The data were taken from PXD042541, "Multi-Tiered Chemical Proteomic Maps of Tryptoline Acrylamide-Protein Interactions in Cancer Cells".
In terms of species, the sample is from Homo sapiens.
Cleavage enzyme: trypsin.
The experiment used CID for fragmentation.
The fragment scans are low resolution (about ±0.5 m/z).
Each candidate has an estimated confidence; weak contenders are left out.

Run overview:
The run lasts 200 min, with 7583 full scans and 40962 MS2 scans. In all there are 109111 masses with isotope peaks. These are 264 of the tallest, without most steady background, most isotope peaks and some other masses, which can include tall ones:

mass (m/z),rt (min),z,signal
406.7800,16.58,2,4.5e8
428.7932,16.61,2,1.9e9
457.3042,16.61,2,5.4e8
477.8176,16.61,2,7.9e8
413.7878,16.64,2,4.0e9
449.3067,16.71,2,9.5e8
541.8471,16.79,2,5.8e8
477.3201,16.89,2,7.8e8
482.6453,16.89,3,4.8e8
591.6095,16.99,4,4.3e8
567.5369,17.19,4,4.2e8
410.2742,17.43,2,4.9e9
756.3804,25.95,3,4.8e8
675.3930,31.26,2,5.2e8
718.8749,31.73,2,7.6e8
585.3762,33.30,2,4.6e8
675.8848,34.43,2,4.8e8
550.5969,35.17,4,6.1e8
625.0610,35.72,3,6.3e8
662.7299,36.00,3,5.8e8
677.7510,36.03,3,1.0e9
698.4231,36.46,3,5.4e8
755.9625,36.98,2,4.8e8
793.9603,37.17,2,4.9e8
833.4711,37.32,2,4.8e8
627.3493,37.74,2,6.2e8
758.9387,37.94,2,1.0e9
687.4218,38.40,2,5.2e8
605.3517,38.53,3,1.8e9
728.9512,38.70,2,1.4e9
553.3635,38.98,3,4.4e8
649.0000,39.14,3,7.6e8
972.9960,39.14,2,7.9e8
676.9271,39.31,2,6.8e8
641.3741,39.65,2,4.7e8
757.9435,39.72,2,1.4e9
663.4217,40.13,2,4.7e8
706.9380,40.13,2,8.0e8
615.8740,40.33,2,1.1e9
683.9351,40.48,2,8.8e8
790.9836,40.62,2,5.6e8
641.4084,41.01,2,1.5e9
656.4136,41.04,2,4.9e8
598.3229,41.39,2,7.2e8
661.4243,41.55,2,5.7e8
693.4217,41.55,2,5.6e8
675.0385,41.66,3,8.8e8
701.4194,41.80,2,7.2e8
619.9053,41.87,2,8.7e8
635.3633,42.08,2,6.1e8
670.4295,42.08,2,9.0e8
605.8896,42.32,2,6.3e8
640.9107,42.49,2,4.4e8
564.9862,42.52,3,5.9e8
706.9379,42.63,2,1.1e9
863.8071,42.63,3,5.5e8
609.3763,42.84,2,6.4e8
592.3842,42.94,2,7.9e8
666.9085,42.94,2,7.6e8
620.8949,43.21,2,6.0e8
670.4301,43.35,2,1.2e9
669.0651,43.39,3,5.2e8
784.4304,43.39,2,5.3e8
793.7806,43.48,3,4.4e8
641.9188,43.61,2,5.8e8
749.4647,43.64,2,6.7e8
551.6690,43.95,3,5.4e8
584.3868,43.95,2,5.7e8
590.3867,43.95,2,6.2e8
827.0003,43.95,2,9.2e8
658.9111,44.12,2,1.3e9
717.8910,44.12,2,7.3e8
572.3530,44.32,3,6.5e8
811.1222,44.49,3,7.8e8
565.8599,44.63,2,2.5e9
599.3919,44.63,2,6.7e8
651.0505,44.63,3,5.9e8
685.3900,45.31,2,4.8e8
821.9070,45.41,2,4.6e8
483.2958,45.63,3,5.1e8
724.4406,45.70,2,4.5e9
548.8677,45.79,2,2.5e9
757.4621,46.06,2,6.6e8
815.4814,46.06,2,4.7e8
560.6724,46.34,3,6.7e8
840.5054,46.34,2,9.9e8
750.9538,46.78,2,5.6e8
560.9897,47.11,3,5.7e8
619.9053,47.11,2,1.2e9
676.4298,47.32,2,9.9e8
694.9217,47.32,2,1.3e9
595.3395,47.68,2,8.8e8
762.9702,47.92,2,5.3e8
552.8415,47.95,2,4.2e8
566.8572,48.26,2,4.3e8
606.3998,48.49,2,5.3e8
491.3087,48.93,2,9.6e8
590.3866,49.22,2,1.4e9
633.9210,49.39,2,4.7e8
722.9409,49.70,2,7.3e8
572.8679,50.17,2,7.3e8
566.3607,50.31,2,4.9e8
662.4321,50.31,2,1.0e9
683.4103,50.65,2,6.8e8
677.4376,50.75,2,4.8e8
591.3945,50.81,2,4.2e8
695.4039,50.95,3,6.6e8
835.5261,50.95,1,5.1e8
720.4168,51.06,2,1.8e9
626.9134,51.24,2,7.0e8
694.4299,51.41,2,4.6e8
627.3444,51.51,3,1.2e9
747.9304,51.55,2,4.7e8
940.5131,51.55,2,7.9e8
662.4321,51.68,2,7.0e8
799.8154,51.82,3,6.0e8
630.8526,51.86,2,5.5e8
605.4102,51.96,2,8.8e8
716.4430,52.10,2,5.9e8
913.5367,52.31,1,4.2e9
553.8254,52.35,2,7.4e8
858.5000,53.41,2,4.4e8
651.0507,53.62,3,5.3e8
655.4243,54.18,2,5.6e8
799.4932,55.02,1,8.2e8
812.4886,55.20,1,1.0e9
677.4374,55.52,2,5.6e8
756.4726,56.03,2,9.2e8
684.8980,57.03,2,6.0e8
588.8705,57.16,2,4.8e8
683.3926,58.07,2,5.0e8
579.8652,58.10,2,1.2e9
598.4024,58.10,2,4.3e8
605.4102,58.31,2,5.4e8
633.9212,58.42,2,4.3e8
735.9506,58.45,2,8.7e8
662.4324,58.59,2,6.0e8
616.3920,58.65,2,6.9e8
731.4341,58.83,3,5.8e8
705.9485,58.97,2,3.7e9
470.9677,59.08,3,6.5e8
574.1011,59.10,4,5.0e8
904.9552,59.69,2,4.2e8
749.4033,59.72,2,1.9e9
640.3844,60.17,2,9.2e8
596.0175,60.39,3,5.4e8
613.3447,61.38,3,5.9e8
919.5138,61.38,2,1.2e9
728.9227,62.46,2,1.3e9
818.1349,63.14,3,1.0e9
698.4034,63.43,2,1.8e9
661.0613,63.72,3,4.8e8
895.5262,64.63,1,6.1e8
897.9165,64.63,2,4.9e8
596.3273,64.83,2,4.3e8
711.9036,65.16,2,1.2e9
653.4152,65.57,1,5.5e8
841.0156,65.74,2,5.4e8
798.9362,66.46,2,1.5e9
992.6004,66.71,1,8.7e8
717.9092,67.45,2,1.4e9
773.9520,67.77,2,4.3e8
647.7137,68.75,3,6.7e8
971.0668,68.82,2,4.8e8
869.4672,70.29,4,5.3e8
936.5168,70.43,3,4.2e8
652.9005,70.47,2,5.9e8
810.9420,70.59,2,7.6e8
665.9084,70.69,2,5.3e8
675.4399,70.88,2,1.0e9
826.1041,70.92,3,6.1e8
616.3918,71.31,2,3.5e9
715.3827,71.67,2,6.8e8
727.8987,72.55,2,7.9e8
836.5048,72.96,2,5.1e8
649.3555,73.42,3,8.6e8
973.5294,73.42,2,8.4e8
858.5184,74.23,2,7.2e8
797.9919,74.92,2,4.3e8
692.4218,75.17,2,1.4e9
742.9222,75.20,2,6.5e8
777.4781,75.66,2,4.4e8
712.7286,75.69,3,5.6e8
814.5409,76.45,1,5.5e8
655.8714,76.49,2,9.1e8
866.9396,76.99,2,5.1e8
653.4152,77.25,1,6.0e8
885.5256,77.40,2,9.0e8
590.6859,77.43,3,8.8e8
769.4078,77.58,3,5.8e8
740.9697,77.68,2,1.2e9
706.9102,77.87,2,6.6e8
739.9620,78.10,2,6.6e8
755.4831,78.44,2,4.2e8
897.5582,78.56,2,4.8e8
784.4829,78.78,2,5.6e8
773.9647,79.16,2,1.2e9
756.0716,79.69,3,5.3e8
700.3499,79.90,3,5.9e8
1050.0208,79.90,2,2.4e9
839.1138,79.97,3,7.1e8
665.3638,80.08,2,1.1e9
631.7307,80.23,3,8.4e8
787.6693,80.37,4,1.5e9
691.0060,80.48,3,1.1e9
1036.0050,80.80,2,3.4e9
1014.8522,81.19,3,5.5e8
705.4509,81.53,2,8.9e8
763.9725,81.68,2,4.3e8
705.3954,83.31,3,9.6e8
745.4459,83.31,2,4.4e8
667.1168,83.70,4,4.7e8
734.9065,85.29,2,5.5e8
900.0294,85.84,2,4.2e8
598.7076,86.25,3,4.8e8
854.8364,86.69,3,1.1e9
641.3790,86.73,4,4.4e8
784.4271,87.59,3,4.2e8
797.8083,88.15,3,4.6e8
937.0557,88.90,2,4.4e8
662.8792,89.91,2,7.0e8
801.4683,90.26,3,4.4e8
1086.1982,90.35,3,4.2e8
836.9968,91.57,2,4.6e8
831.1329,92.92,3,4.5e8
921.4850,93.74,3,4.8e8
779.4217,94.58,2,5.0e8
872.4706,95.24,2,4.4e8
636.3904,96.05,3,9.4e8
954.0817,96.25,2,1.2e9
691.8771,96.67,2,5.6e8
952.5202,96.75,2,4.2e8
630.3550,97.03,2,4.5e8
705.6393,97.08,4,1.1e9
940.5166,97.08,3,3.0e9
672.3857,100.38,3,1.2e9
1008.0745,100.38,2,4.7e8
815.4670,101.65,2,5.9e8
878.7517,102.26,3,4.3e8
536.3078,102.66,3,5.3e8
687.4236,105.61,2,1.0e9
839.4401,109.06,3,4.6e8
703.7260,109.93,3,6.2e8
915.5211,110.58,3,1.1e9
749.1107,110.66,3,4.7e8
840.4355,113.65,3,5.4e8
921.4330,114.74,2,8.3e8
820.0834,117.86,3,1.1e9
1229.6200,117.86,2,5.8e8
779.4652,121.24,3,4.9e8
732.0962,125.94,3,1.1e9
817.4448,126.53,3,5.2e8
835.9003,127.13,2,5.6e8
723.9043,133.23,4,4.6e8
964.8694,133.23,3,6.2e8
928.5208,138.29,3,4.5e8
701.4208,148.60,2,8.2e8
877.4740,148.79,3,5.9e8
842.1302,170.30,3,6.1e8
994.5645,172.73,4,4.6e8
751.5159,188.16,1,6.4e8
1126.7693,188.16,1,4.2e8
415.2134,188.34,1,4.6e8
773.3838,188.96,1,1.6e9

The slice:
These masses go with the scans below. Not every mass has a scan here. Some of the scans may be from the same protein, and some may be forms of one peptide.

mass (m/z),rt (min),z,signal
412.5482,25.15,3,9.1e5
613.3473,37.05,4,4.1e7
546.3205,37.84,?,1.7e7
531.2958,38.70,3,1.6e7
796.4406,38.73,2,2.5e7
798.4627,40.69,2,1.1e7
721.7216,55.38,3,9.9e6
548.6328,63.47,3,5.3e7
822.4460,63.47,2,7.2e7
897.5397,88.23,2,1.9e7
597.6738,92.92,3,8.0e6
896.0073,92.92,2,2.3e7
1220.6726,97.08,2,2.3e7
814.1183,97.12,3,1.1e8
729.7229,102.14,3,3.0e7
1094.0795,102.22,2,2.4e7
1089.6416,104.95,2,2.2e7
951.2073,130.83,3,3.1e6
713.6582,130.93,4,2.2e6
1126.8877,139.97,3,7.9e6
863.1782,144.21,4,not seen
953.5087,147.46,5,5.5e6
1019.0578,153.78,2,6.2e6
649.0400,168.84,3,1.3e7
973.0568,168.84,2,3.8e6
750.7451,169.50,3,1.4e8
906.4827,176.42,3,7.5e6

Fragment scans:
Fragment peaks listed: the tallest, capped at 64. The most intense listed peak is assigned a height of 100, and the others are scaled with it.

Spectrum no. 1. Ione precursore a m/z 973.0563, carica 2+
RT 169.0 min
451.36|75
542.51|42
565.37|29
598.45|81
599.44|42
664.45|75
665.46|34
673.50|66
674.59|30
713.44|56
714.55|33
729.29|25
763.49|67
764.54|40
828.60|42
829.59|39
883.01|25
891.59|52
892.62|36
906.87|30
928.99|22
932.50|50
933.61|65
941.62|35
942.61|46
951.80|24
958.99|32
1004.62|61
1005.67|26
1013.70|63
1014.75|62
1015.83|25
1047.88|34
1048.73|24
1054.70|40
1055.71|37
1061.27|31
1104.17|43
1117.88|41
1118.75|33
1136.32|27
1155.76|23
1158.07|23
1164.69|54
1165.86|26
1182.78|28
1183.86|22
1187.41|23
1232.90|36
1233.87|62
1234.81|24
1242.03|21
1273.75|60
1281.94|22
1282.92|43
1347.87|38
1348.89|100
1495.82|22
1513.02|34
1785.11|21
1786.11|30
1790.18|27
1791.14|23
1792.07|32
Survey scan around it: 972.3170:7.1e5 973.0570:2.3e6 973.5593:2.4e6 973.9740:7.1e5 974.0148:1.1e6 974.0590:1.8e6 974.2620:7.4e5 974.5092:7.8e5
Fragment annotation: [(598.45, "y2+"), (664.45, "b3+"), (451.36, "y1+"), (763.49, "b4+"), (1004.62, "b6+"), (713.44, "y3+"), (891.59, "b5+"), (599.44, "y2+ isotope"), (828.60, "y4+"), (1117.88, "b7+"), (764.54, "b4+ isotope"), (1054.70, "y6+"), (1347.87, "b9+"), (892.62, "b5+ isotope"), (1232.90, "b8+"), (941.62, "y5+"), (665.46, "b3+ isotope"), (714.55, "y3+ isotope"), (1118.75, "b7+ isotope"), (565.37, "b2+"), (1182.78, "y7+"), (1005.67, "b6+ isotope"), (1281.94, "y8+"), (1183.86, "y7+ isotope")]
First choice: (tmtpro)-EMVVQLLDDFK(tmtpro), 0.99

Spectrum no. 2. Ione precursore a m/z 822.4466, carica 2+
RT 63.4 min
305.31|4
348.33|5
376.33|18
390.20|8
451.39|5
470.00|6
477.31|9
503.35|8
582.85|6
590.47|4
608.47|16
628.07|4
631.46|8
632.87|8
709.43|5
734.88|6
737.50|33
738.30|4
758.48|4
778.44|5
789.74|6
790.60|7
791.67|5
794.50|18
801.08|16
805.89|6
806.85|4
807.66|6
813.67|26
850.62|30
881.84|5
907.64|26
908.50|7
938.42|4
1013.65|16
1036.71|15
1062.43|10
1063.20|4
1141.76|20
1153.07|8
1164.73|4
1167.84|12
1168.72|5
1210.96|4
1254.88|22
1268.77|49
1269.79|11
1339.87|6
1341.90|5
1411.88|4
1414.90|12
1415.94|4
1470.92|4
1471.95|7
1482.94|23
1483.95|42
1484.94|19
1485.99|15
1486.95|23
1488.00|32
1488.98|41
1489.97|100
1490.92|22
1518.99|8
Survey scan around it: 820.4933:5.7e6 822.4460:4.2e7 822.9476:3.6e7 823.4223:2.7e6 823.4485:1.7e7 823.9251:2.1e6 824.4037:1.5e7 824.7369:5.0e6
Fragment annotation: [(1268.77, "y10+"), (737.50, "b4+"), (850.62, "b5+"), (907.64, "y7+"), (813.67, "prec-H2O++"), (1254.88, "b8+"), (1141.76, "b7+"), (794.50, "y6+"), (376.33, "b1+"), (608.47, "b3+"), (1013.65, "b6+"), (1036.71, "y8+"), (1167.84, "y9+"), (1269.79, "y10+ isotope"), (477.31, "b2+"), (503.35, "y4+"), (390.20, "y3+"), (631.46, "y5+"), (908.50, "y7+ isotope"), (709.43, "a4+"), (348.33, "a1+"), (1341.90, "b9+"), (1168.72, "y9+ isotope"), (590.47, "b3-H2O+"), (738.30, "b4+ isotope")]
First choice: (tmtpro)-ATMELYQISQR, 0.99

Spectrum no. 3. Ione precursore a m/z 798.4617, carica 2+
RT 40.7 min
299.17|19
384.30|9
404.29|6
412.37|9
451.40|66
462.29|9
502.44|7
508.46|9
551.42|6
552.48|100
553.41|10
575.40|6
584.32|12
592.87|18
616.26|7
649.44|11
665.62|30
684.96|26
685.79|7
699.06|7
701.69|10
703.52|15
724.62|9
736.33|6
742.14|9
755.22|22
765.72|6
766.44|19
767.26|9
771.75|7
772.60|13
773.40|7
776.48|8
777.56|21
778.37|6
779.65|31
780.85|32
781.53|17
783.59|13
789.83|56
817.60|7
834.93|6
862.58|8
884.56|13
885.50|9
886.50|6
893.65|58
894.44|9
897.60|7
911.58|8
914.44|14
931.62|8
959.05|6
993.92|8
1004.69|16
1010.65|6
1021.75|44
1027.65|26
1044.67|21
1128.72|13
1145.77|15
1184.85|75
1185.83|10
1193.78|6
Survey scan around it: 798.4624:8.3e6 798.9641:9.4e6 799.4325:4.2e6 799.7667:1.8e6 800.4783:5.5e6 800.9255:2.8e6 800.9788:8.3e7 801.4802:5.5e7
Fragment annotation: [(552.48, "y2+"), (1184.85, "y7+"), (451.40, "y1+"), (893.65, "y5+"), (789.83, "prec-H2O++"), (1021.75, "y6+"), (779.65, "y4+"), (665.62, "y3+"), (1027.65, "b9-NH3+"), (684.96, "y9++"), (1044.67, "b9+"), (299.17, "b3+"), (592.87, "y7++"), (1004.69, "y6-NH3+"), (1145.77, "b10+"), (703.52, "b6+"), (1128.72, "b10-NH3+"), (649.44, "y8++"), (553.41, "y2+ isotope"), (1185.83, "y7+ isotope"), (742.14, "y10++"), (412.37, "b4+"), (384.30, "a4+"), (931.62, "b8+"), (817.60, "b7+"), (502.44, "y6-H2O++"), (575.40, "b5+")]
First choice: LNAIYQNNLTK(tmtpro), 0.99

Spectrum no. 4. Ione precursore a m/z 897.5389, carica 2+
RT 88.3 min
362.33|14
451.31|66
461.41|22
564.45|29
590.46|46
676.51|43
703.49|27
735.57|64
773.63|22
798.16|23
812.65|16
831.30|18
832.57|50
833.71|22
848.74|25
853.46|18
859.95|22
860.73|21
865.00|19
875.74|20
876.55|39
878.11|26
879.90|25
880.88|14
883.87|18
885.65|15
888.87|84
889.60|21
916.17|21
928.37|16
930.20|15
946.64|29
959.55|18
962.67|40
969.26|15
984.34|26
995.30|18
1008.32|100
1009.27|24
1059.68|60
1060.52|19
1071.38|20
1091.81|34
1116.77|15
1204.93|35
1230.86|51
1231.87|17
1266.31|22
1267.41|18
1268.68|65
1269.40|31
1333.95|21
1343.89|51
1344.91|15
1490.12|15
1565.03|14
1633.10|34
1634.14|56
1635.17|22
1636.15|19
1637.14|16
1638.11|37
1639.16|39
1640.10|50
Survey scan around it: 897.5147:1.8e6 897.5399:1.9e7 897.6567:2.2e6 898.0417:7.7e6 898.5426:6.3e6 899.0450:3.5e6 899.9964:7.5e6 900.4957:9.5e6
Fragment annotation: [(888.87, "prec-H2O++"), (451.31, "y1+"), (735.57, "y4+"), (1059.68, "b7+"), (1343.89, "b10+"), (1230.86, "b9+"), (832.57, "b5+"), (590.46, "b3+"), (962.67, "y6+"), (1204.93, "y8+"), (1091.81, "y7+"), (564.45, "y2+"), (946.64, "b6+"), (703.49, "b4+"), (848.74, "y5+"), (833.71, "b5+ isotope"), (461.41, "b2+"), (1333.95, "y9+"), (1060.52, "b7+ isotope"), (1231.87, "b9+ isotope"), (1116.77, "b8+"), (1344.91, "b10+ isotope"), (362.33, "b1+")]
First choice: (tmtpro)-GVEIENLGNLK(tmtpro), 0.99

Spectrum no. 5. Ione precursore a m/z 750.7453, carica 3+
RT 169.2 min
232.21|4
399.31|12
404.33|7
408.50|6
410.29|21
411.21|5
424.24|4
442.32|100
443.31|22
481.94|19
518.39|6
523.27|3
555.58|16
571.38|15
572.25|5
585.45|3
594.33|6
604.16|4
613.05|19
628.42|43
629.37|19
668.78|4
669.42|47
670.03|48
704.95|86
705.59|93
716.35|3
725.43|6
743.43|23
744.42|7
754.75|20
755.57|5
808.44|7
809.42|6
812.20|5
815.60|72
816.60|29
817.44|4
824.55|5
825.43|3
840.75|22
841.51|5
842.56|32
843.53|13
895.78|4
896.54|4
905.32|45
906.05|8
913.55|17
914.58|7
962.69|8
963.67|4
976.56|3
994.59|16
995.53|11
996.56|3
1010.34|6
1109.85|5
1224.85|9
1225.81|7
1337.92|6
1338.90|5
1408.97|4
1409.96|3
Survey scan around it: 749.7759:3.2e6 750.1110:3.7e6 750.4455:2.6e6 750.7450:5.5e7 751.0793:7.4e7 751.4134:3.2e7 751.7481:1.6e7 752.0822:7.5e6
Fragment annotation: [(442.32, "y4+"), (704.95, "b10++"), (815.60, "b5+"), (669.42, "b9++"), (905.32, "b14++"), (628.42, "y6+"), (842.56, "y8+"), (816.60, "b5+ isotope"), (743.43, "y7+"), (443.31, "y4+ isotope"), (840.75, "b13++"), (754.75, "b11++"), (629.37, "y6+ isotope"), (481.94, "b6++"), (613.05, "b8++"), (913.55, "y9+"), (555.58, "b7++"), (571.38, "y5+"), (843.53, "y8+ isotope"), (1224.85, "b8+"), (962.69, "b6+"), (914.58, "y9+ isotope"), (744.42, "y7+ isotope"), (1225.81, "b8+ isotope"), (404.33, "b1+"), (518.39, "b2+"), (725.43, "y7-H2O+"), (1010.34, "b16++"), (1337.92, "b9+"), (812.20, "b12++"), (572.25, "y5+ isotope"), (824.55, "y8-H2O+"), (1338.90, "b9+ isotope"), (232.21, "y2+"), (424.24, "y4-H2O+"), (1408.97, "b10+"), (963.67, "b6+ isotope"), (1409.96, "b10+ isotope"), (716.35, "b4+")]
First choice: (tmtpro)-VNPTVFFDIAVDGEPLGR, 0.99

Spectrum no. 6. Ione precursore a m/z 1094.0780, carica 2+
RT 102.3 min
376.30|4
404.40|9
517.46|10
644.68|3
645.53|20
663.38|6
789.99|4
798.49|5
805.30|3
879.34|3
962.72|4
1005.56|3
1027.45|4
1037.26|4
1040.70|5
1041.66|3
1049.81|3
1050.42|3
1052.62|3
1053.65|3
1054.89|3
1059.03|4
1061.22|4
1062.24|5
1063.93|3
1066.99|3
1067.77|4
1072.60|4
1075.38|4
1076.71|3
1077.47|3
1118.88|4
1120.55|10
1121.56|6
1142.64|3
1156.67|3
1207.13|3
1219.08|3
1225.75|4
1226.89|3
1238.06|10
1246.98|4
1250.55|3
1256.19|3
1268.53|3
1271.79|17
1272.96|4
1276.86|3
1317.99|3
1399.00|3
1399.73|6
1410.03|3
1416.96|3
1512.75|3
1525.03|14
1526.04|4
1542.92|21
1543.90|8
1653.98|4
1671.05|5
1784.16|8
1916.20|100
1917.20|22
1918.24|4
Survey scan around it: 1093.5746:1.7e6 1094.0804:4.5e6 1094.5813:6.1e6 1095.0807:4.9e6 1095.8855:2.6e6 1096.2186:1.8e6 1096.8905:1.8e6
Fragment annotation: [(1916.20, "b14+"), (1917.20, "b14+ isotope"), (1542.92, "y13+"), (645.53, "b3+"), (1525.03, "b11+"), (517.46, "b2+"), (404.40, "b1+"), (1784.16, "y15+ or b13-NH3+"), (1543.90, "y13+ isotope"), (663.38, "y5+"), (1225.75, "y10+"), (962.72, "b6+"), (1653.98, "y14-NH3+"), (1246.98, "b9+"), (376.30, "a1+"), (1526.04, "b11+ isotope"), (1118.88, "b8+"), (1052.62, "y8-NH3+"), (1410.03, "b10+"), (1226.89, "y10+ isotope")]
First choice: (tmtpro)-VIQPGYGVQYDYLDPR, 0.99

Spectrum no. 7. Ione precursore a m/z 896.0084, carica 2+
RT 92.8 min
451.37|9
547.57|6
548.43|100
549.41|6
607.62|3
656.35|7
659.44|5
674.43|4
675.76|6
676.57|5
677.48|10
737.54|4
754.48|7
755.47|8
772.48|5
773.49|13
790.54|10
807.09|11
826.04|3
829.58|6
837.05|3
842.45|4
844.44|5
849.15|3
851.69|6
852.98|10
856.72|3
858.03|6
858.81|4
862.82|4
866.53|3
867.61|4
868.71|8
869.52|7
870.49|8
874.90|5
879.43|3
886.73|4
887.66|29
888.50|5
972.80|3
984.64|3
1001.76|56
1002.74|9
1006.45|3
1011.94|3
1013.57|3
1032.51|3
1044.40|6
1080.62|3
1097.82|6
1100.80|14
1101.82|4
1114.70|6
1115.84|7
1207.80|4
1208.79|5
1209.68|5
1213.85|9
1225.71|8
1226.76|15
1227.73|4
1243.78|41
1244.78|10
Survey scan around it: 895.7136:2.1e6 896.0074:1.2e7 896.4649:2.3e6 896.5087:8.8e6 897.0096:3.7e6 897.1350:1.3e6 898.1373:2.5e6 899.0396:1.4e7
Fragment annotation: [(548.43, "y2+"), (1001.76, "y6+"), (1243.78, "b12+"), (887.66, "y5+"), (1226.76, "b12-NH3+"), (1100.80, "y7+"), (773.49, "b8-NH3+"), (852.98, "y13++"), (1244.78, "b12+ isotope"), (790.54, "b8+ or y4+"), (677.48, "y3+"), (1213.85, "y8+"), (451.37, "y1+"), (1002.74, "y6+ isotope"), (1225.71, "b12-H2O+"), (549.41, "y2+ isotope"), (1114.70, "b11+"), (772.48, "b8-H2O+"), (888.50, "y5+ isotope"), (1227.73, "b12-NH3+ isotope"), (674.43, "b7-NH3+"), (1101.82, "y7+ isotope")]
First choice: STAGNFLVNPLEPK(tmtpro), 0.99

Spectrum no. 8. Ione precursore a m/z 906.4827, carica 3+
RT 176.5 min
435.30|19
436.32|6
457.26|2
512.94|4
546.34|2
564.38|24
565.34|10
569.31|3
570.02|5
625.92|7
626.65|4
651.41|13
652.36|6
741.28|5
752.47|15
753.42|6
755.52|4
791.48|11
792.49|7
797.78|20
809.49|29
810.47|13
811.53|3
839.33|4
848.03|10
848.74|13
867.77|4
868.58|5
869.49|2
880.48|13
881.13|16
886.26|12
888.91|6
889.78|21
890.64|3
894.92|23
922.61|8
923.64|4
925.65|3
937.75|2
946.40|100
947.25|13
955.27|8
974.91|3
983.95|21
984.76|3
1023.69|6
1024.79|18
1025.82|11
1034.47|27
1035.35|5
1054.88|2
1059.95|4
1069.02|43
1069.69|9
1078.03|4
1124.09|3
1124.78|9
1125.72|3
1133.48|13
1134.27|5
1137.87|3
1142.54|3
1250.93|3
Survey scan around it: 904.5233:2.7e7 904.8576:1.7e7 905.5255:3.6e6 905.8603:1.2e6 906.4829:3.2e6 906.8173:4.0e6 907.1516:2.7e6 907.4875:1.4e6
Fragment annotation: [(946.40, "b15-H2O++"), (1069.02, "b18-H2O++"), (809.49, "y7+"), (1034.47, "b17++"), (564.38, "y4+"), (889.78, "b14-H2O++"), (983.95, "b16++"), (797.78, "b12++"), (435.30, "y3+"), (1024.79, "b7+"), (752.47, "y6+"), (651.41, "y5+"), (810.47, "y7+ isotope"), (1025.82, "b7+ isotope"), (565.34, "y4+ isotope"), (1124.78, "y10+"), (922.61, "y8+"), (955.27, "b15++"), (1023.69, "y9+"), (753.42, "y6+ isotope"), (436.32, "y3+ isotope"), (652.36, "y5+ isotope"), (868.58, "b5+"), (923.64, "y8+ isotope"), (755.52, "b4+"), (1137.87, "b8+"), (1125.72, "y10+ isotope"), (1250.93, "b9+"), (546.34, "y4-H2O+"), (869.49, "b5+ isotope")]
First choice: (tmtpro)-TEGYIGVLIDDLTTLGTSEPYR, 0.99

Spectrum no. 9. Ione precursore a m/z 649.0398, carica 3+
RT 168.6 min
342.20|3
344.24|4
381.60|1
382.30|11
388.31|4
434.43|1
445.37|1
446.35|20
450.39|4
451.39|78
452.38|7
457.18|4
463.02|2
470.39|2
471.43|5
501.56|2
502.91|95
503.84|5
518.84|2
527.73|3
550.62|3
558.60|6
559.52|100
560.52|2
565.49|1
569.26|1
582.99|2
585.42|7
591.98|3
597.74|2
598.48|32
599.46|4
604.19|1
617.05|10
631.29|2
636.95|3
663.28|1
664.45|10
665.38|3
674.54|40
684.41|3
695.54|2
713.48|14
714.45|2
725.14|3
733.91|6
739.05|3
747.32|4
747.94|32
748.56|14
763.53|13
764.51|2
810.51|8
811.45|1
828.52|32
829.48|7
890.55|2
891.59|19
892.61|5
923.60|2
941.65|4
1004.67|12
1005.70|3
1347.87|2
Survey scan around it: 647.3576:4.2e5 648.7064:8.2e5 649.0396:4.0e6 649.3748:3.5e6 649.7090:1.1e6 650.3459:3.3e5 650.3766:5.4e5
Same neutral mass as scan 1, in a different charge state and at about the same time. Recurring here: scan 1's b5+, b6+, b9+, y1+, y2+, y3+, y4+ and y5+.
Fragment annotation: [(559.52, "b7++"), (502.91, "b6++"), (451.39, "y1+"), (674.54, "b9++"), (828.52, "y4+"), (598.48, "y2+"), (747.94, "b10++"), (446.35, "b5++"), (891.59, "b5+"), (713.48, "y3+"), (763.53, "b4+"), (1004.67, "b6+"), (382.30, "b4++"), (617.05, "b8++"), (664.45, "b3+"), (810.51, "y4-H2O+"), (829.48, "y4+ isotope"), (452.38, "y1+ isotope"), (471.43, "y5++"), (892.61, "b5+ isotope"), (599.46, "y2+ isotope"), (941.65, "y5+"), (591.98, "y7++"), (739.05, "b10-H2O++"), (1005.70, "b6+ isotope"), (665.38, "b3+ isotope"), (695.54, "y3-H2O+"), (714.45, "y3+ isotope"), (518.84, "y6-H2O++"), (764.51, "b4+ isotope"), (923.60, "y5-H2O+"), (1347.87, "b9+"), (811.45, "y4-H2O+ isotope")]
First choice: (tmtpro)-EMVVQLLDDFK(tmtpro), 0.99

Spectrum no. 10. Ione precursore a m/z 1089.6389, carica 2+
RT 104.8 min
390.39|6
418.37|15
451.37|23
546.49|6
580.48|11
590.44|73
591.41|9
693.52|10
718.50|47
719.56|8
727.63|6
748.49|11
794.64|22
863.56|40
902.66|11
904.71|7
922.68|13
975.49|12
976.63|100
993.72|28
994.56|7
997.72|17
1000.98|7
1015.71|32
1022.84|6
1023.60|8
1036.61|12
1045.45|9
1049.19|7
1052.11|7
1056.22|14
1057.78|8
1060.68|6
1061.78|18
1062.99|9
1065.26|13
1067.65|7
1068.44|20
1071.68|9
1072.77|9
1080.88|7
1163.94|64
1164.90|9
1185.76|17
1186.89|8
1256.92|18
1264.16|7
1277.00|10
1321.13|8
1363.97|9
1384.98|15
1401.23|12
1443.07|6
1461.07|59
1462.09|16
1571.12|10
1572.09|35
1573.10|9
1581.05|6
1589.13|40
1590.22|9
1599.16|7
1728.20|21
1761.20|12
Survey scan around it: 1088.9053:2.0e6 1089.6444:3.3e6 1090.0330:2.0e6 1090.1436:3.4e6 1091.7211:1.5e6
Fragment annotation: [(976.63, "y6-NH3+"), (590.44, "b3+"), (1163.94, "y8+"), (1461.07, "y11+"), (718.50, "b4+"), (1589.13, "y12+"), (1572.09, "y12-NH3+"), (1015.71, "b7+"), (993.72, "y6+"), (451.37, "y1+"), (794.64, "y4+"), (1728.20, "b14+"), (1256.92, "b10+"), (1185.76, "b9+"), (997.72, "b7-H2O+"), (1462.09, "y11+ isotope"), (418.37, "b1+"), (1384.98, "b11+"), (922.68, "y5+"), (1761.20, "y14+"), (902.66, "b6+"), (580.48, "y2+"), (693.52, "y3+"), (1277.00, "y9+"), (1571.12, "y12-H2O+ or a13+"), (1363.97, "y10+"), (1164.90, "y8+ isotope"), (591.41, "b3+ isotope"), (1573.10, "y12-NH3+ isotope"), (1590.22, "y12+ isotope"), (1186.89, "b9+ isotope"), (719.56, "b4+ isotope"), (1080.88, "prec-H2O++"), (1599.16, "b13+"), (904.71, "y5-H2O+"), (994.56, "y6+ isotope"), (1581.05, "b13-H2O+"), (1443.07, "y11-H2O+"), (390.39, "a1+")]
First choice: (tmtpro)-LGDQPSIGLAQTLEK(tmtpro), 0.99

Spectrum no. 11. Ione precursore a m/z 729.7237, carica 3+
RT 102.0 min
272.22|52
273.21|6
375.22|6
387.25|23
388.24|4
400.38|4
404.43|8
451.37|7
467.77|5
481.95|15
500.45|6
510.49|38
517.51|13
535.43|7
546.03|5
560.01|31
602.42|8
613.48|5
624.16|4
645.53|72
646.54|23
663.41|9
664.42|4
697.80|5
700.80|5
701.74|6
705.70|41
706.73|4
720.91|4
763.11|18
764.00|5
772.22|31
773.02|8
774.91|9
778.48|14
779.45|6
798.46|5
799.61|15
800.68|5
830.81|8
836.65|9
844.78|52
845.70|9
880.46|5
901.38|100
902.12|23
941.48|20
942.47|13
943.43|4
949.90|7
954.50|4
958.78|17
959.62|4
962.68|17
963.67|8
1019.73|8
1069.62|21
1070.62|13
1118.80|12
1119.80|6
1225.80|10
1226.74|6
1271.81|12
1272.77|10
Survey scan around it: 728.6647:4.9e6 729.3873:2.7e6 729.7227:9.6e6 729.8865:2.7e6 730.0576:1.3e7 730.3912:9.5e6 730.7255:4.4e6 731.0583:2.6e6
The same neutral mass as scan 6, at another charge and at about the same time. The peaks in common include that scan's b1+, b2+, b3+, b6+, b8+, y5+ and y10+.
Fragment annotation: [(901.38, "b13++"), (645.53, "b3+"), (272.22, "y2+"), (844.78, "b12++"), (705.70, "b10++"), (510.49, "b7++"), (772.22, "y13++"), (560.01, "b8++"), (646.54, "b3+ isotope"), (387.25, "y3+"), (1069.62, "y8+"), (941.48, "y7+"), (763.11, "b11++ or y13-H2O++"), (962.68, "b6+"), (958.78, "b14++"), (799.61, "b5+"), (481.95, "b6++"), (778.48, "y6+"), (1070.62, "y8+ isotope"), (942.47, "y7+ isotope"), (517.51, "b2+"), (1118.80, "b8+"), (1225.80, "y10+"), (663.41, "y5+"), (404.43, "b1+"), (1019.73, "b7+"), (963.67, "b6+ isotope"), (535.43, "y8++"), (1119.80, "b8+ isotope"), (779.45, "y6+ isotope"), (500.45, "y4+"), (1226.74, "y10+ isotope"), (800.68, "b5+ isotope"), (613.48, "y10++"), (388.24, "y3+ isotope"), (664.42, "y5+ isotope"), (624.16, "b9++")]
First choice: (tmtpro)-VIQPGYGVQYDYLDPR, 0.99

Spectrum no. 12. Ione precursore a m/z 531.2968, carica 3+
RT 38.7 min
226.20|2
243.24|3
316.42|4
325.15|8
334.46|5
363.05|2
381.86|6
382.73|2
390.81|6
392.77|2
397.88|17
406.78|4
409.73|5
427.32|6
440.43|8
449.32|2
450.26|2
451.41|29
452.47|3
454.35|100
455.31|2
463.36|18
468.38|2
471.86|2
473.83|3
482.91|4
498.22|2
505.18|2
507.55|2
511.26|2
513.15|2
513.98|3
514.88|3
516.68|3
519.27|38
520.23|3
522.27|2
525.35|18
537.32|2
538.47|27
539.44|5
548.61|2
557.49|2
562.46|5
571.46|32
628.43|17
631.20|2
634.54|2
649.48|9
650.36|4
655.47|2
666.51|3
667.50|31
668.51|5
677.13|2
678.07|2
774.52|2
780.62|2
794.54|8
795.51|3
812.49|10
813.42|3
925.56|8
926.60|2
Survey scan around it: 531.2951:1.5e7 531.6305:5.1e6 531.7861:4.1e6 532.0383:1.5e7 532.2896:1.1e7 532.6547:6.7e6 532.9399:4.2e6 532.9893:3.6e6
Fragment annotation: [(454.35, "b5-H2O++"), (571.46, "b7++"), (667.50, "y3+"), (451.41, "y1+"), (538.47, "y2+"), (463.36, "b5++"), (525.35, "prec-H2O+++"), (397.88, "b4-H2O++"), (628.43, "b2+"), (812.49, "b4+"), (649.48, "y3-H2O+"), (440.43, "a1+"), (925.56, "b5+"), (390.81, "y4++"), (668.51, "y3+ isotope"), (539.44, "y2+ isotope"), (406.78, "b4++"), (482.91, "y6++"), (650.36, "y3-H2O+ isotope"), (452.47, "y1+ isotope"), (813.42, "b4+ isotope"), (780.62, "y4+"), (926.60, "b5+ isotope")]
First choice: (tmtpro)-YC(cam)PSIESK(tmtpro), 0.99

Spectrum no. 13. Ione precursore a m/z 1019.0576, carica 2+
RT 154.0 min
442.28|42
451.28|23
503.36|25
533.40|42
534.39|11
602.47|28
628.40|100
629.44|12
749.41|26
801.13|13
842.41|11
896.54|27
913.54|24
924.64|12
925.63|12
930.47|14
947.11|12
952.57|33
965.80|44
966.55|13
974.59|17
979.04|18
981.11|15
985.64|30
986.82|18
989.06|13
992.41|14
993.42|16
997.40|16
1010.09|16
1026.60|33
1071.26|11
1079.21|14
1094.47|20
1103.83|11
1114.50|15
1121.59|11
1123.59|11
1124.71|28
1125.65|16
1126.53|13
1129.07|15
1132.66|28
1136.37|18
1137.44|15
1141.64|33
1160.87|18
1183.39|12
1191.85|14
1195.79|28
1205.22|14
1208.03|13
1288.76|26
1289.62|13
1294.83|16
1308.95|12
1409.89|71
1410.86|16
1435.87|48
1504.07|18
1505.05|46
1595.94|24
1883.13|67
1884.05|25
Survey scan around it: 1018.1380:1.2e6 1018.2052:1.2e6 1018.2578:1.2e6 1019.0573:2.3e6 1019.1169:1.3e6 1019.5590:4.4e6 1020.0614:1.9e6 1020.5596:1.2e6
Compared with scan 5, the neutral mass is about 213.11 Da lighter. The peaks in common include scan 5's y4+, y6+, y8+ and y9+. Shifted by that mass: scan 5's b4+ to 503.36 (b2+ here), b5+ to 602.47 (b3+ here), b6+ to 749.41 (b4+ here), b9+ to 1124.71 (b7+ here), b10+ to 1195.79 (b8+ here).
Fragment annotation: [(628.40, "y6+"), (1409.89, "b10+"), (1435.87, "y13+"), (442.28, "y4+"), (1026.60, "y10+"), (1141.64, "y11+"), (602.47, "b3+"), (1124.71, "b7+"), (1195.79, "b8+"), (896.54, "b5+"), (749.41, "b4+"), (1288.76, "y12+"), (503.36, "b2+"), (913.54, "y9+"), (1595.94, "b12+"), (1125.65, "b7+ isotope"), (1010.09, "prec-H2O++"), (1294.83, "b9+"), (1410.86, "b10+ isotope"), (1289.62, "y12+ isotope"), (629.44, "y6+ isotope"), (842.41, "y8+")]
First choice: (tmtpro)-PTVFFDIAVDGEPLGR, 0.99

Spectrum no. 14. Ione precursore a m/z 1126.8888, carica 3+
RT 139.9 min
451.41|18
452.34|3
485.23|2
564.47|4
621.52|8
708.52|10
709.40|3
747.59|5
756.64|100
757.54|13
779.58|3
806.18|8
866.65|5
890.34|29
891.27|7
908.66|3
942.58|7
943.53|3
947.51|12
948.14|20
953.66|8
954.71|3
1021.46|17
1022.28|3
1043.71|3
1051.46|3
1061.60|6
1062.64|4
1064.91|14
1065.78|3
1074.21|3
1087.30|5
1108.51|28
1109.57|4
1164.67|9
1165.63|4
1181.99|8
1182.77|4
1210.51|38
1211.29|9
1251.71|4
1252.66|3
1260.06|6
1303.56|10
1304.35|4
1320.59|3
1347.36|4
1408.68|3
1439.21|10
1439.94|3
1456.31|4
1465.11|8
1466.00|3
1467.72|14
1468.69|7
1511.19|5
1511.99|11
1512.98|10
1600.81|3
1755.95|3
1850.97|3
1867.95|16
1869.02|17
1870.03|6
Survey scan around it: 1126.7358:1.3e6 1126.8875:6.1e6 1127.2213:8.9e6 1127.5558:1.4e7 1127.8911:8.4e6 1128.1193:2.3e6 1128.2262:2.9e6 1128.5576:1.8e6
Fragment annotation: [(756.64, "y12++"), (1210.51, "y21++"), (890.34, "y15++"), (1108.51, "y19++"), (451.41, "y1+"), (1869.02, "b20+ isotope"), (1021.46, "y17++"), (1867.95, "b20+"), (1467.72, "b16-H2O+ or y27++"), (1064.91, "y18++"), (947.51, "y16++"), (1511.99, "y12+"), (1439.21, "y26++"), (708.52, "y4+"), (1512.98, "y12+ isotope"), (1303.56, "y23++"), (1164.67, "b13+"), (1465.11, "b31++"), (953.66, "y7+"), (621.52, "y3+"), (806.18, "y13++"), (942.58, "b11-H2O+"), (866.65, "y6+"), (1251.71, "b14+"), (1165.63, "b13+ isotope"), (564.47, "y2+"), (1320.59, "b15-H2O+"), (779.58, "y5+"), (709.40, "y4+ isotope"), (943.53, "b11-H2O+ isotope"), (954.71, "y7+ isotope"), (1600.81, "b17+"), (1252.66, "b14+ isotope"), (452.34, "y1+ isotope"), (485.23, "b6-H2O+")]
First choice: (ac)-ASASSGPSSSVGFSSFDPAVPSC(cam)TLSSASGIK(tmtpro), 0.99

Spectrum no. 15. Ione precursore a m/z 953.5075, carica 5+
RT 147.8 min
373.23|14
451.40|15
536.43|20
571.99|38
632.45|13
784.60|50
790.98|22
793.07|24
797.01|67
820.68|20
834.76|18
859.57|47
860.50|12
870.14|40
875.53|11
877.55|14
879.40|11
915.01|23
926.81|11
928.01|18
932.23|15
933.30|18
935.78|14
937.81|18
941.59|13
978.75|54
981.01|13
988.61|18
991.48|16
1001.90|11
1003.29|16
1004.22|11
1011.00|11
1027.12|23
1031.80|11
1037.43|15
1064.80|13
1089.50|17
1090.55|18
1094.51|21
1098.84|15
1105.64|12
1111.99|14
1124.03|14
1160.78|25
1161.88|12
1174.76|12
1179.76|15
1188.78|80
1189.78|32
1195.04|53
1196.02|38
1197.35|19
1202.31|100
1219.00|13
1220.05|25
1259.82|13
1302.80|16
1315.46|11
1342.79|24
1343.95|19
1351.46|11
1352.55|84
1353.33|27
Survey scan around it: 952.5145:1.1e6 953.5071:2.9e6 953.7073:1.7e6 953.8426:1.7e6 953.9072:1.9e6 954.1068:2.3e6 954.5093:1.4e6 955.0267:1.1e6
Fragment annotation: [(1202.31, "y30+++"), (1188.78, "y21++"), (978.75, "b16++"), (1195.04, "b17++"), (859.57, "y7+"), (1160.78, "b8+"), (1027.12, "y25+++"), (1094.51, "y27+++"), (988.61, "y8+ or b6+"), (1089.50, "b7+"), (1111.99, "y19++"), (373.23, "y3+"), (1161.88, "b8+ isotope"), (860.50, "y7+ isotope"), (1174.76, "y10+"), (875.53, "b5+")]
First choice: (tmtpro)-VTIQELTAPLLTTAQAK(tmtpro)PGETQEEETNSGEEPFIETPR, 0.90

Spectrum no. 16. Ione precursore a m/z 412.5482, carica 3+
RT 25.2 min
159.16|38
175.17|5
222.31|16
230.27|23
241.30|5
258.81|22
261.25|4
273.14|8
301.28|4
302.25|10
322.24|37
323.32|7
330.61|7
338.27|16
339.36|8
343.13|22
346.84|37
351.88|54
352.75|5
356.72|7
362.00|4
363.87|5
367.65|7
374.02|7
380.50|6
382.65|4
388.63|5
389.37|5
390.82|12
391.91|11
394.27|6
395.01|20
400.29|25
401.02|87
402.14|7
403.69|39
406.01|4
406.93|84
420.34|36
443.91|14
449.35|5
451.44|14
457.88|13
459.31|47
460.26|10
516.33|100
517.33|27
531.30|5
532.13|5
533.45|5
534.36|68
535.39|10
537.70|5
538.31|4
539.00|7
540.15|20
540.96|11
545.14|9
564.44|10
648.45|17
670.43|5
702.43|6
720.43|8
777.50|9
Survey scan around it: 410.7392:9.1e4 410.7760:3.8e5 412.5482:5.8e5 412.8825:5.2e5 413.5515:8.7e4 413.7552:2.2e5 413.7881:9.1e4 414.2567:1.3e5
Fragment annotation: [(516.33, "y4+"), (406.93, "prec-H2O+++"), (534.36, "b2+"), (351.88, "y5++"), (459.31, "y3+"), (159.16, "imm(W)"), (322.24, "y2+"), (420.34, "b1+"), (230.27, "y3++"), (258.81, "y4++"), (457.88, "b5++"), (535.39, "b2+ isotope"), (460.26, "y3+ isotope"), (777.50, "b4+"), (273.14, "y6+++"), (720.43, "b3+"), (175.17, "y1+"), (389.37, "b4++"), (531.30, "b6++")]
First choice: (tmtpro)-DNWGHFR, 0.99

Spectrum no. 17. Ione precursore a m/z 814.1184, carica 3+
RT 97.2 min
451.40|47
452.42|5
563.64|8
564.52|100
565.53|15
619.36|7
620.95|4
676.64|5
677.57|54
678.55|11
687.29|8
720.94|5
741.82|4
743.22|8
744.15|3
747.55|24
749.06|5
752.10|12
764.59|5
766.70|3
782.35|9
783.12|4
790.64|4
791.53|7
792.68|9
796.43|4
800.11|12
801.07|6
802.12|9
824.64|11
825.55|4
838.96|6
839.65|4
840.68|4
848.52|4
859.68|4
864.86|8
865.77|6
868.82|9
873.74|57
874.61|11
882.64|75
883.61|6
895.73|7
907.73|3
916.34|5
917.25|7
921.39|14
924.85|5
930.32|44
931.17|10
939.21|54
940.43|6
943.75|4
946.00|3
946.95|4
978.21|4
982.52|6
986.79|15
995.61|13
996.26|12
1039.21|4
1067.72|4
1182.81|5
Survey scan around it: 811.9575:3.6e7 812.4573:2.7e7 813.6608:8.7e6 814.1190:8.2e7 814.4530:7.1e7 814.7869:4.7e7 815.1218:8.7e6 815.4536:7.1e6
Fragment annotation: [(564.52, "y2+"), (882.64, "b12++"), (873.74, "b12-H2O++"), (677.57, "y3+"), (939.21, "b13++"), (451.40, "y1+"), (930.32, "b13-H2O++"), (747.55, "y13+++"), (986.79, "b14-H2O++"), (995.61, "b14++"), (800.11, "b11-H2O++"), (752.10, "b10++"), (678.55, "y3+ isotope"), (824.64, "y4+"), (687.29, "b9++ or y12-H2O+++"), (982.52, "b6+"), (452.42, "y1+ isotope"), (1182.81, "y7+"), (1067.72, "y6+"), (825.55, "y4+ isotope"), (1039.21, "y12++")]
First choice: SIYGEK(tmtpro)FEDENFILK(tmtpro), 0.99

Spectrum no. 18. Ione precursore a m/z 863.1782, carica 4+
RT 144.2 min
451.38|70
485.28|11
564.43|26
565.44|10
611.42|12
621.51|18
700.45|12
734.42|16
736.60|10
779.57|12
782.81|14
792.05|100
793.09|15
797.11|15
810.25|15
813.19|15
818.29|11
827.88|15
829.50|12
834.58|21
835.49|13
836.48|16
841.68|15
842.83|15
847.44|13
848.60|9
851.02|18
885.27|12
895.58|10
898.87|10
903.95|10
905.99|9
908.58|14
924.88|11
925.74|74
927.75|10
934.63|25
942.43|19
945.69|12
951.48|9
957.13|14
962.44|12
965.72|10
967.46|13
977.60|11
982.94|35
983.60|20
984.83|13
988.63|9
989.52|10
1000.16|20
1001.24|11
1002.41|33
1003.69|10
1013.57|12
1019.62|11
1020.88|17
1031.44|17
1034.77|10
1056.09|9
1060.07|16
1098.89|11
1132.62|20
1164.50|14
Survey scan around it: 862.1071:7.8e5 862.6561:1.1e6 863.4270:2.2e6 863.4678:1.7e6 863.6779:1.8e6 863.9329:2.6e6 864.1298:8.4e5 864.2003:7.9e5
Fragment annotation: [(792.05, "b17-H2O++ or y13++"), (925.74, "y16++"), (451.38, "y1+"), (982.94, "b21++ or y17++"), (564.43, "y2+"), (934.63, "b20++"), (942.43, "b11-H2O+"), (621.51, "y3+"), (1164.50, "b13+"), (779.57, "y5+"), (885.27, "b19++"), (485.28, "b6-H2O+"), (565.44, "y2+ isotope")]
First choice: (ac)-ASASSGPSSSVGFSSFDPAVPSC(cam)TLSSAASGIK(tmtpro), 0.90

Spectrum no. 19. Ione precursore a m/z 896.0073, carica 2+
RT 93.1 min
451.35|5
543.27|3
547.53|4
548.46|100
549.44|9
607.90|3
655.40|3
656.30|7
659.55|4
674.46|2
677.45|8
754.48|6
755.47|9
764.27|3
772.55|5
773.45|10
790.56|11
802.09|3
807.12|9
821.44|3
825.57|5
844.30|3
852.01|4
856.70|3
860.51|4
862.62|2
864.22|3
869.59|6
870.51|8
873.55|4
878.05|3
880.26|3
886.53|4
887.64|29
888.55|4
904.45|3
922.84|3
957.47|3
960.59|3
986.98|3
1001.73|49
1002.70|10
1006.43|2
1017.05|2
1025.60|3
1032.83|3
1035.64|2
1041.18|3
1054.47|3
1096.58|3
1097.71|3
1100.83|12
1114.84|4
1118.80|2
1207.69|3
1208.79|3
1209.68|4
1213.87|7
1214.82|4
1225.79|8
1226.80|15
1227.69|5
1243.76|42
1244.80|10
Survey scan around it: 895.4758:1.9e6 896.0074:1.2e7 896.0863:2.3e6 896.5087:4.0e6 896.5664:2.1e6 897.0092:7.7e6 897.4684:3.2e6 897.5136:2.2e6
Same precursor as scan 7 and at about the same time. Shared peaks include scan 7's b12+, y1+, y2+, y3+, y5+, y6+, y7+ and y8+.
Fragment annotation: [(548.46, "y2+"), (1001.73, "y6+"), (1243.76, "b12+"), (887.64, "y5+"), (1226.80, "b12-NH3+"), (1100.83, "y7+"), (790.56, "b8+ or y4+"), (1002.70, "y6+ isotope"), (773.45, "b8-NH3+"), (1244.80, "b12+ isotope"), (549.44, "y2+ isotope"), (677.45, "y3+"), (1225.79, "b12-H2O+"), (1213.87, "y8+"), (451.35, "y1+"), (1227.69, "b12-NH3+ isotope"), (659.55, "y3-H2O+"), (888.55, "y5+ isotope"), (886.53, "b9-H2O+"), (1114.84, "b11+"), (1214.82, "y8+ isotope"), (802.09, "y12++"), (674.46, "b7-NH3+")]
First choice: STAGNFLVNPLEPK(tmtpro), 0.99

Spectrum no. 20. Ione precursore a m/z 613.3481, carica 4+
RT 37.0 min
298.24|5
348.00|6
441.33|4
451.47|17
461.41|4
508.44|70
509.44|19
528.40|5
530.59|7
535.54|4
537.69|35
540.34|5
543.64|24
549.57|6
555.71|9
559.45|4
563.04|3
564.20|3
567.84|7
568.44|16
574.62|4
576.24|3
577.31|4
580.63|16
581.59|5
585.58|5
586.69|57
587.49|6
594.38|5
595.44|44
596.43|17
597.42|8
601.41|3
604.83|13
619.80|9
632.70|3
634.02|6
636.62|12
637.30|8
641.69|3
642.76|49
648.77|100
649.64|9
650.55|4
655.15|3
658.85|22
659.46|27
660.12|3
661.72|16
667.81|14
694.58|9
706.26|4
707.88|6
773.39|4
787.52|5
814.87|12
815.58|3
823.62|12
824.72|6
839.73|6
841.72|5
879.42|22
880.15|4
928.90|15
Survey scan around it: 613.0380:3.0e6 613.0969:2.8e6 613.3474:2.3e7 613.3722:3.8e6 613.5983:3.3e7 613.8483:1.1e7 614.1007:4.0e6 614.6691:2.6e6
Fragment annotation: [(648.77, "b16+++"), (508.44, "y2+"), (586.69, "b14+++"), (595.44, "y3+"), (543.64, "b13+++"), (879.42, "b14++"), (658.85, "b10++"), (509.44, "y2+ isotope"), (596.43, "y3+ isotope"), (451.47, "y1+"), (928.90, "b15++"), (814.87, "b13++"), (823.62, "y5+"), (555.71, "y10+++"), (694.58, "y4+"), (824.72, "y5+ isotope"), (787.52, "b8+")]
First choice: GHAAFTSDPK(tmtpro)PTIEVSGK(tmtpro), 0.90

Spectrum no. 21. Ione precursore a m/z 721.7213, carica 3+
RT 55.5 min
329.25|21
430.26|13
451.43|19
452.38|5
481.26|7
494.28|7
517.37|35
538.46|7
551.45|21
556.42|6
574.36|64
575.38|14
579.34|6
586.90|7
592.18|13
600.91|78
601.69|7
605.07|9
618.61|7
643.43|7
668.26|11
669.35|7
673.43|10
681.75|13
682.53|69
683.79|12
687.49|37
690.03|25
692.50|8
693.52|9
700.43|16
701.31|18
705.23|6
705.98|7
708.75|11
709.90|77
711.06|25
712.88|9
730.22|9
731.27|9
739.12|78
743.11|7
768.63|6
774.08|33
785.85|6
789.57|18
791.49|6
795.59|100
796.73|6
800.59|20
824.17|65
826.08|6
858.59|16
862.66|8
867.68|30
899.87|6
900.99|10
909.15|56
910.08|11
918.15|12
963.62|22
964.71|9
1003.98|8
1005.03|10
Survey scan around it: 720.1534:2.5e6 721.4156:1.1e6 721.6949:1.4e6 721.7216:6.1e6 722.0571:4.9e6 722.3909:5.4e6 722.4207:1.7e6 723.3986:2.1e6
Fragment annotation: [(795.59, "b11++"), (739.12, "b10++"), (600.91, "b8++"), (682.53, "b9++"), (824.17, "b12++"), (574.36, "y6+"), (909.15, "b14-H2O++"), (687.49, "y7+"), (517.37, "y5+"), (867.68, "b13++"), (963.62, "y9+"), (551.45, "b7++"), (329.25, "y3+"), (800.59, "y8+"), (858.59, "a5+ or b13-H2O++"), (575.38, "y6+ isotope"), (430.26, "y4+"), (918.15, "b14++"), (673.43, "b9-H2O++"), (964.71, "y9+ isotope"), (556.42, "y6-H2O+")]
First choice: (tmtpro)-HDLSETNVYLIGSTPGR, 0.99

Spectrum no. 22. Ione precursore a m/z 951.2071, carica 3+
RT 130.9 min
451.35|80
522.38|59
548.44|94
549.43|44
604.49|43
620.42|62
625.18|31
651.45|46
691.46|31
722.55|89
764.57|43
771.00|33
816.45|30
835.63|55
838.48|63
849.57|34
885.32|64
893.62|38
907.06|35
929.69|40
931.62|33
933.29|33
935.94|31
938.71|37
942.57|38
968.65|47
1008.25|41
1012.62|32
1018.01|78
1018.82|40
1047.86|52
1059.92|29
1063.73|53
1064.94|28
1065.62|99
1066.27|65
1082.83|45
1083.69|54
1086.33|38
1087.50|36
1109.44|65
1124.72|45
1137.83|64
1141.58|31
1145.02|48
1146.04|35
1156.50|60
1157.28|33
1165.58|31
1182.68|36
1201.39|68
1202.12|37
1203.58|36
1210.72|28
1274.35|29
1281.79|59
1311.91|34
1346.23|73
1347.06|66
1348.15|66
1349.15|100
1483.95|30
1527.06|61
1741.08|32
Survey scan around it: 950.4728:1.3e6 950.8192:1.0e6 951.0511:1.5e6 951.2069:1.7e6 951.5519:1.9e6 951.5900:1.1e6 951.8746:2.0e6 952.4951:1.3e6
Fragment annotation: [(1065.62, "b13++"), (722.55, "y4+"), (451.35, "y1+"), (1201.39, "b16++"), (1109.44, "b14++"), (885.32, "b10++"), (522.38, "y2+"), (835.63, "b9++"), (1083.69, "y7+"), (968.65, "y6+"), (1124.72, "y14++"), (604.49, "b3+"), (1008.25, "b12++"), (942.57, "b11++"), (1182.68, "y8+"), (1311.91, "y9+"), (771.00, "b8++"), (625.18, "b6++"), (1165.58, "b15++"), (816.45, "b5+")]
First choice: (tmtpro)-ALDVLK(tmtpro)YEEVDMDSLAK(tmtpro), 0.99

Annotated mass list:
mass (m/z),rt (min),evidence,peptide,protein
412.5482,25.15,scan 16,(tmtpro)-DNWGHFR,TDP1
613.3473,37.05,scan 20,GHAAFTSDPK(tmtpro)PTIEVSGK(tmtpro),GSR
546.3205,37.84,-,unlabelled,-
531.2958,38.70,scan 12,(tmtpro)-YC(cam)PSIESK(tmtpro),MTO1
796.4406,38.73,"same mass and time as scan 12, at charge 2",(tmtpro)-YC(cam)PSIESK(tmtpro),MTO1
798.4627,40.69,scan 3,LNAIYQNNLTK(tmtpro),GSR
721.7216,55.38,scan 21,(tmtpro)-HDLSETNVYLIGSTPGR,TDP1
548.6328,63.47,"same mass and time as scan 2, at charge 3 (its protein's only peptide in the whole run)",(tmtpro)-ATMELYQISQR,ISG20 (rests on one peptide)
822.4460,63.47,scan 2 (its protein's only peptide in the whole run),(tmtpro)-ATMELYQISQR,ISG20 (rests on one peptide)
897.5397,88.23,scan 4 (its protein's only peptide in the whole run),(tmtpro)-GVEIENLGNLK(tmtpro),NCOA4 (rests on one peptide)
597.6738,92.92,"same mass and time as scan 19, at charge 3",STAGNFLVNPLEPK(tmtpro),SRPK1
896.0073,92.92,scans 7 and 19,STAGNFLVNPLEPK(tmtpro),SRPK1
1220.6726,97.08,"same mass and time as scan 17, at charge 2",SIYGEK(tmtpro)FEDENFILK(tmtpro),PPIA
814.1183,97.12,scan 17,SIYGEK(tmtpro)FEDENFILK(tmtpro),PPIA
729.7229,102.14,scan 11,(tmtpro)-VIQPGYGVQYDYLDPR,a variant or close relative of MTO1
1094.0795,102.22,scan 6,(tmtpro)-VIQPGYGVQYDYLDPR,a variant or close relative of MTO1
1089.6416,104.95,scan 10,(tmtpro)-LGDQPSIGLAQTLEK(tmtpro),MTO1
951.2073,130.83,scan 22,(tmtpro)-ALDVLK(tmtpro)YEEVDMDSLAK(tmtpro),MTO1
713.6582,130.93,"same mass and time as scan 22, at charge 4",(tmtpro)-ALDVLK(tmtpro)YEEVDMDSLAK(tmtpro),MTO1
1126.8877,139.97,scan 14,(ac)-ASASSGPSSSVGFSSFDPAVPSC(cam)TLSSASGIK(tmtpro),a variant or close relative of PIP5K1A
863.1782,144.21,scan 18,(ac)-ASASSGPSSSVGFSSFDPAVPSC(cam)TLSSAASGIK(tmtpro),PIP5K1A
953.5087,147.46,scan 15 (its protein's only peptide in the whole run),(tmtpro)-VTIQELTAPLLTTAQAK(tmtpro)PGETQEEETNSGEEPFIETPR,BECN1 (rests on one peptide)
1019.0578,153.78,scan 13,(tmtpro)-PTVFFDIAVDGEPLGR,PPIA
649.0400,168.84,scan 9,(tmtpro)-EMVVQLLDDFK(tmtpro),SRPK1
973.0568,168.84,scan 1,(tmtpro)-EMVVQLLDDFK(tmtpro),SRPK1
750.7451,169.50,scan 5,(tmtpro)-VNPTVFFDIAVDGEPLGR,PPIA
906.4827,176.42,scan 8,(tmtpro)-TEGYIGVLIDDLTTLGTSEPYR,MTO1

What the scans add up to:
- Scans 1, 7, 9 and 19: 2 peptides of SRSF protein kinase 1 (SRPK1, Q96SB4). These scans cover residues 142-152 and 473-486 of its 655 residues.
- Scans 3 and 20: 2 peptides of Glutathione reductase, mitochondrial (GSR, P00390). These scans cover residues 154-164 and 172-189 of its 522 residues.
- Scans 5, 13 and 17: 3 peptides of Peptidyl-prolyl cis-trans isomerase A (PPIA, P62937). These scans cover residues 2-19 and 77-91 of its 165 residues.
- Scans 6, 8, 10, 11, 12 and 22: 5 peptides of 5-taurinomethyluridine-[tRNA] synthase subunit MTO1, mitochondrial (MTO1, Q9Y2Z2) or of its close relatives.
- Scans 14 and 18: 2 peptides of Phosphatidylinositol 4-phosphate 5-kinase type-1 alpha (PIP5K1A, Q99755) or of its close relatives.
- Scans 16 and 21: 2 peptides of Tyrosyl-DNA phosphodiesterase 1 (TDP1, Q9NUW8). These scans cover residues 345-361 and 368-374 of its 608 residues.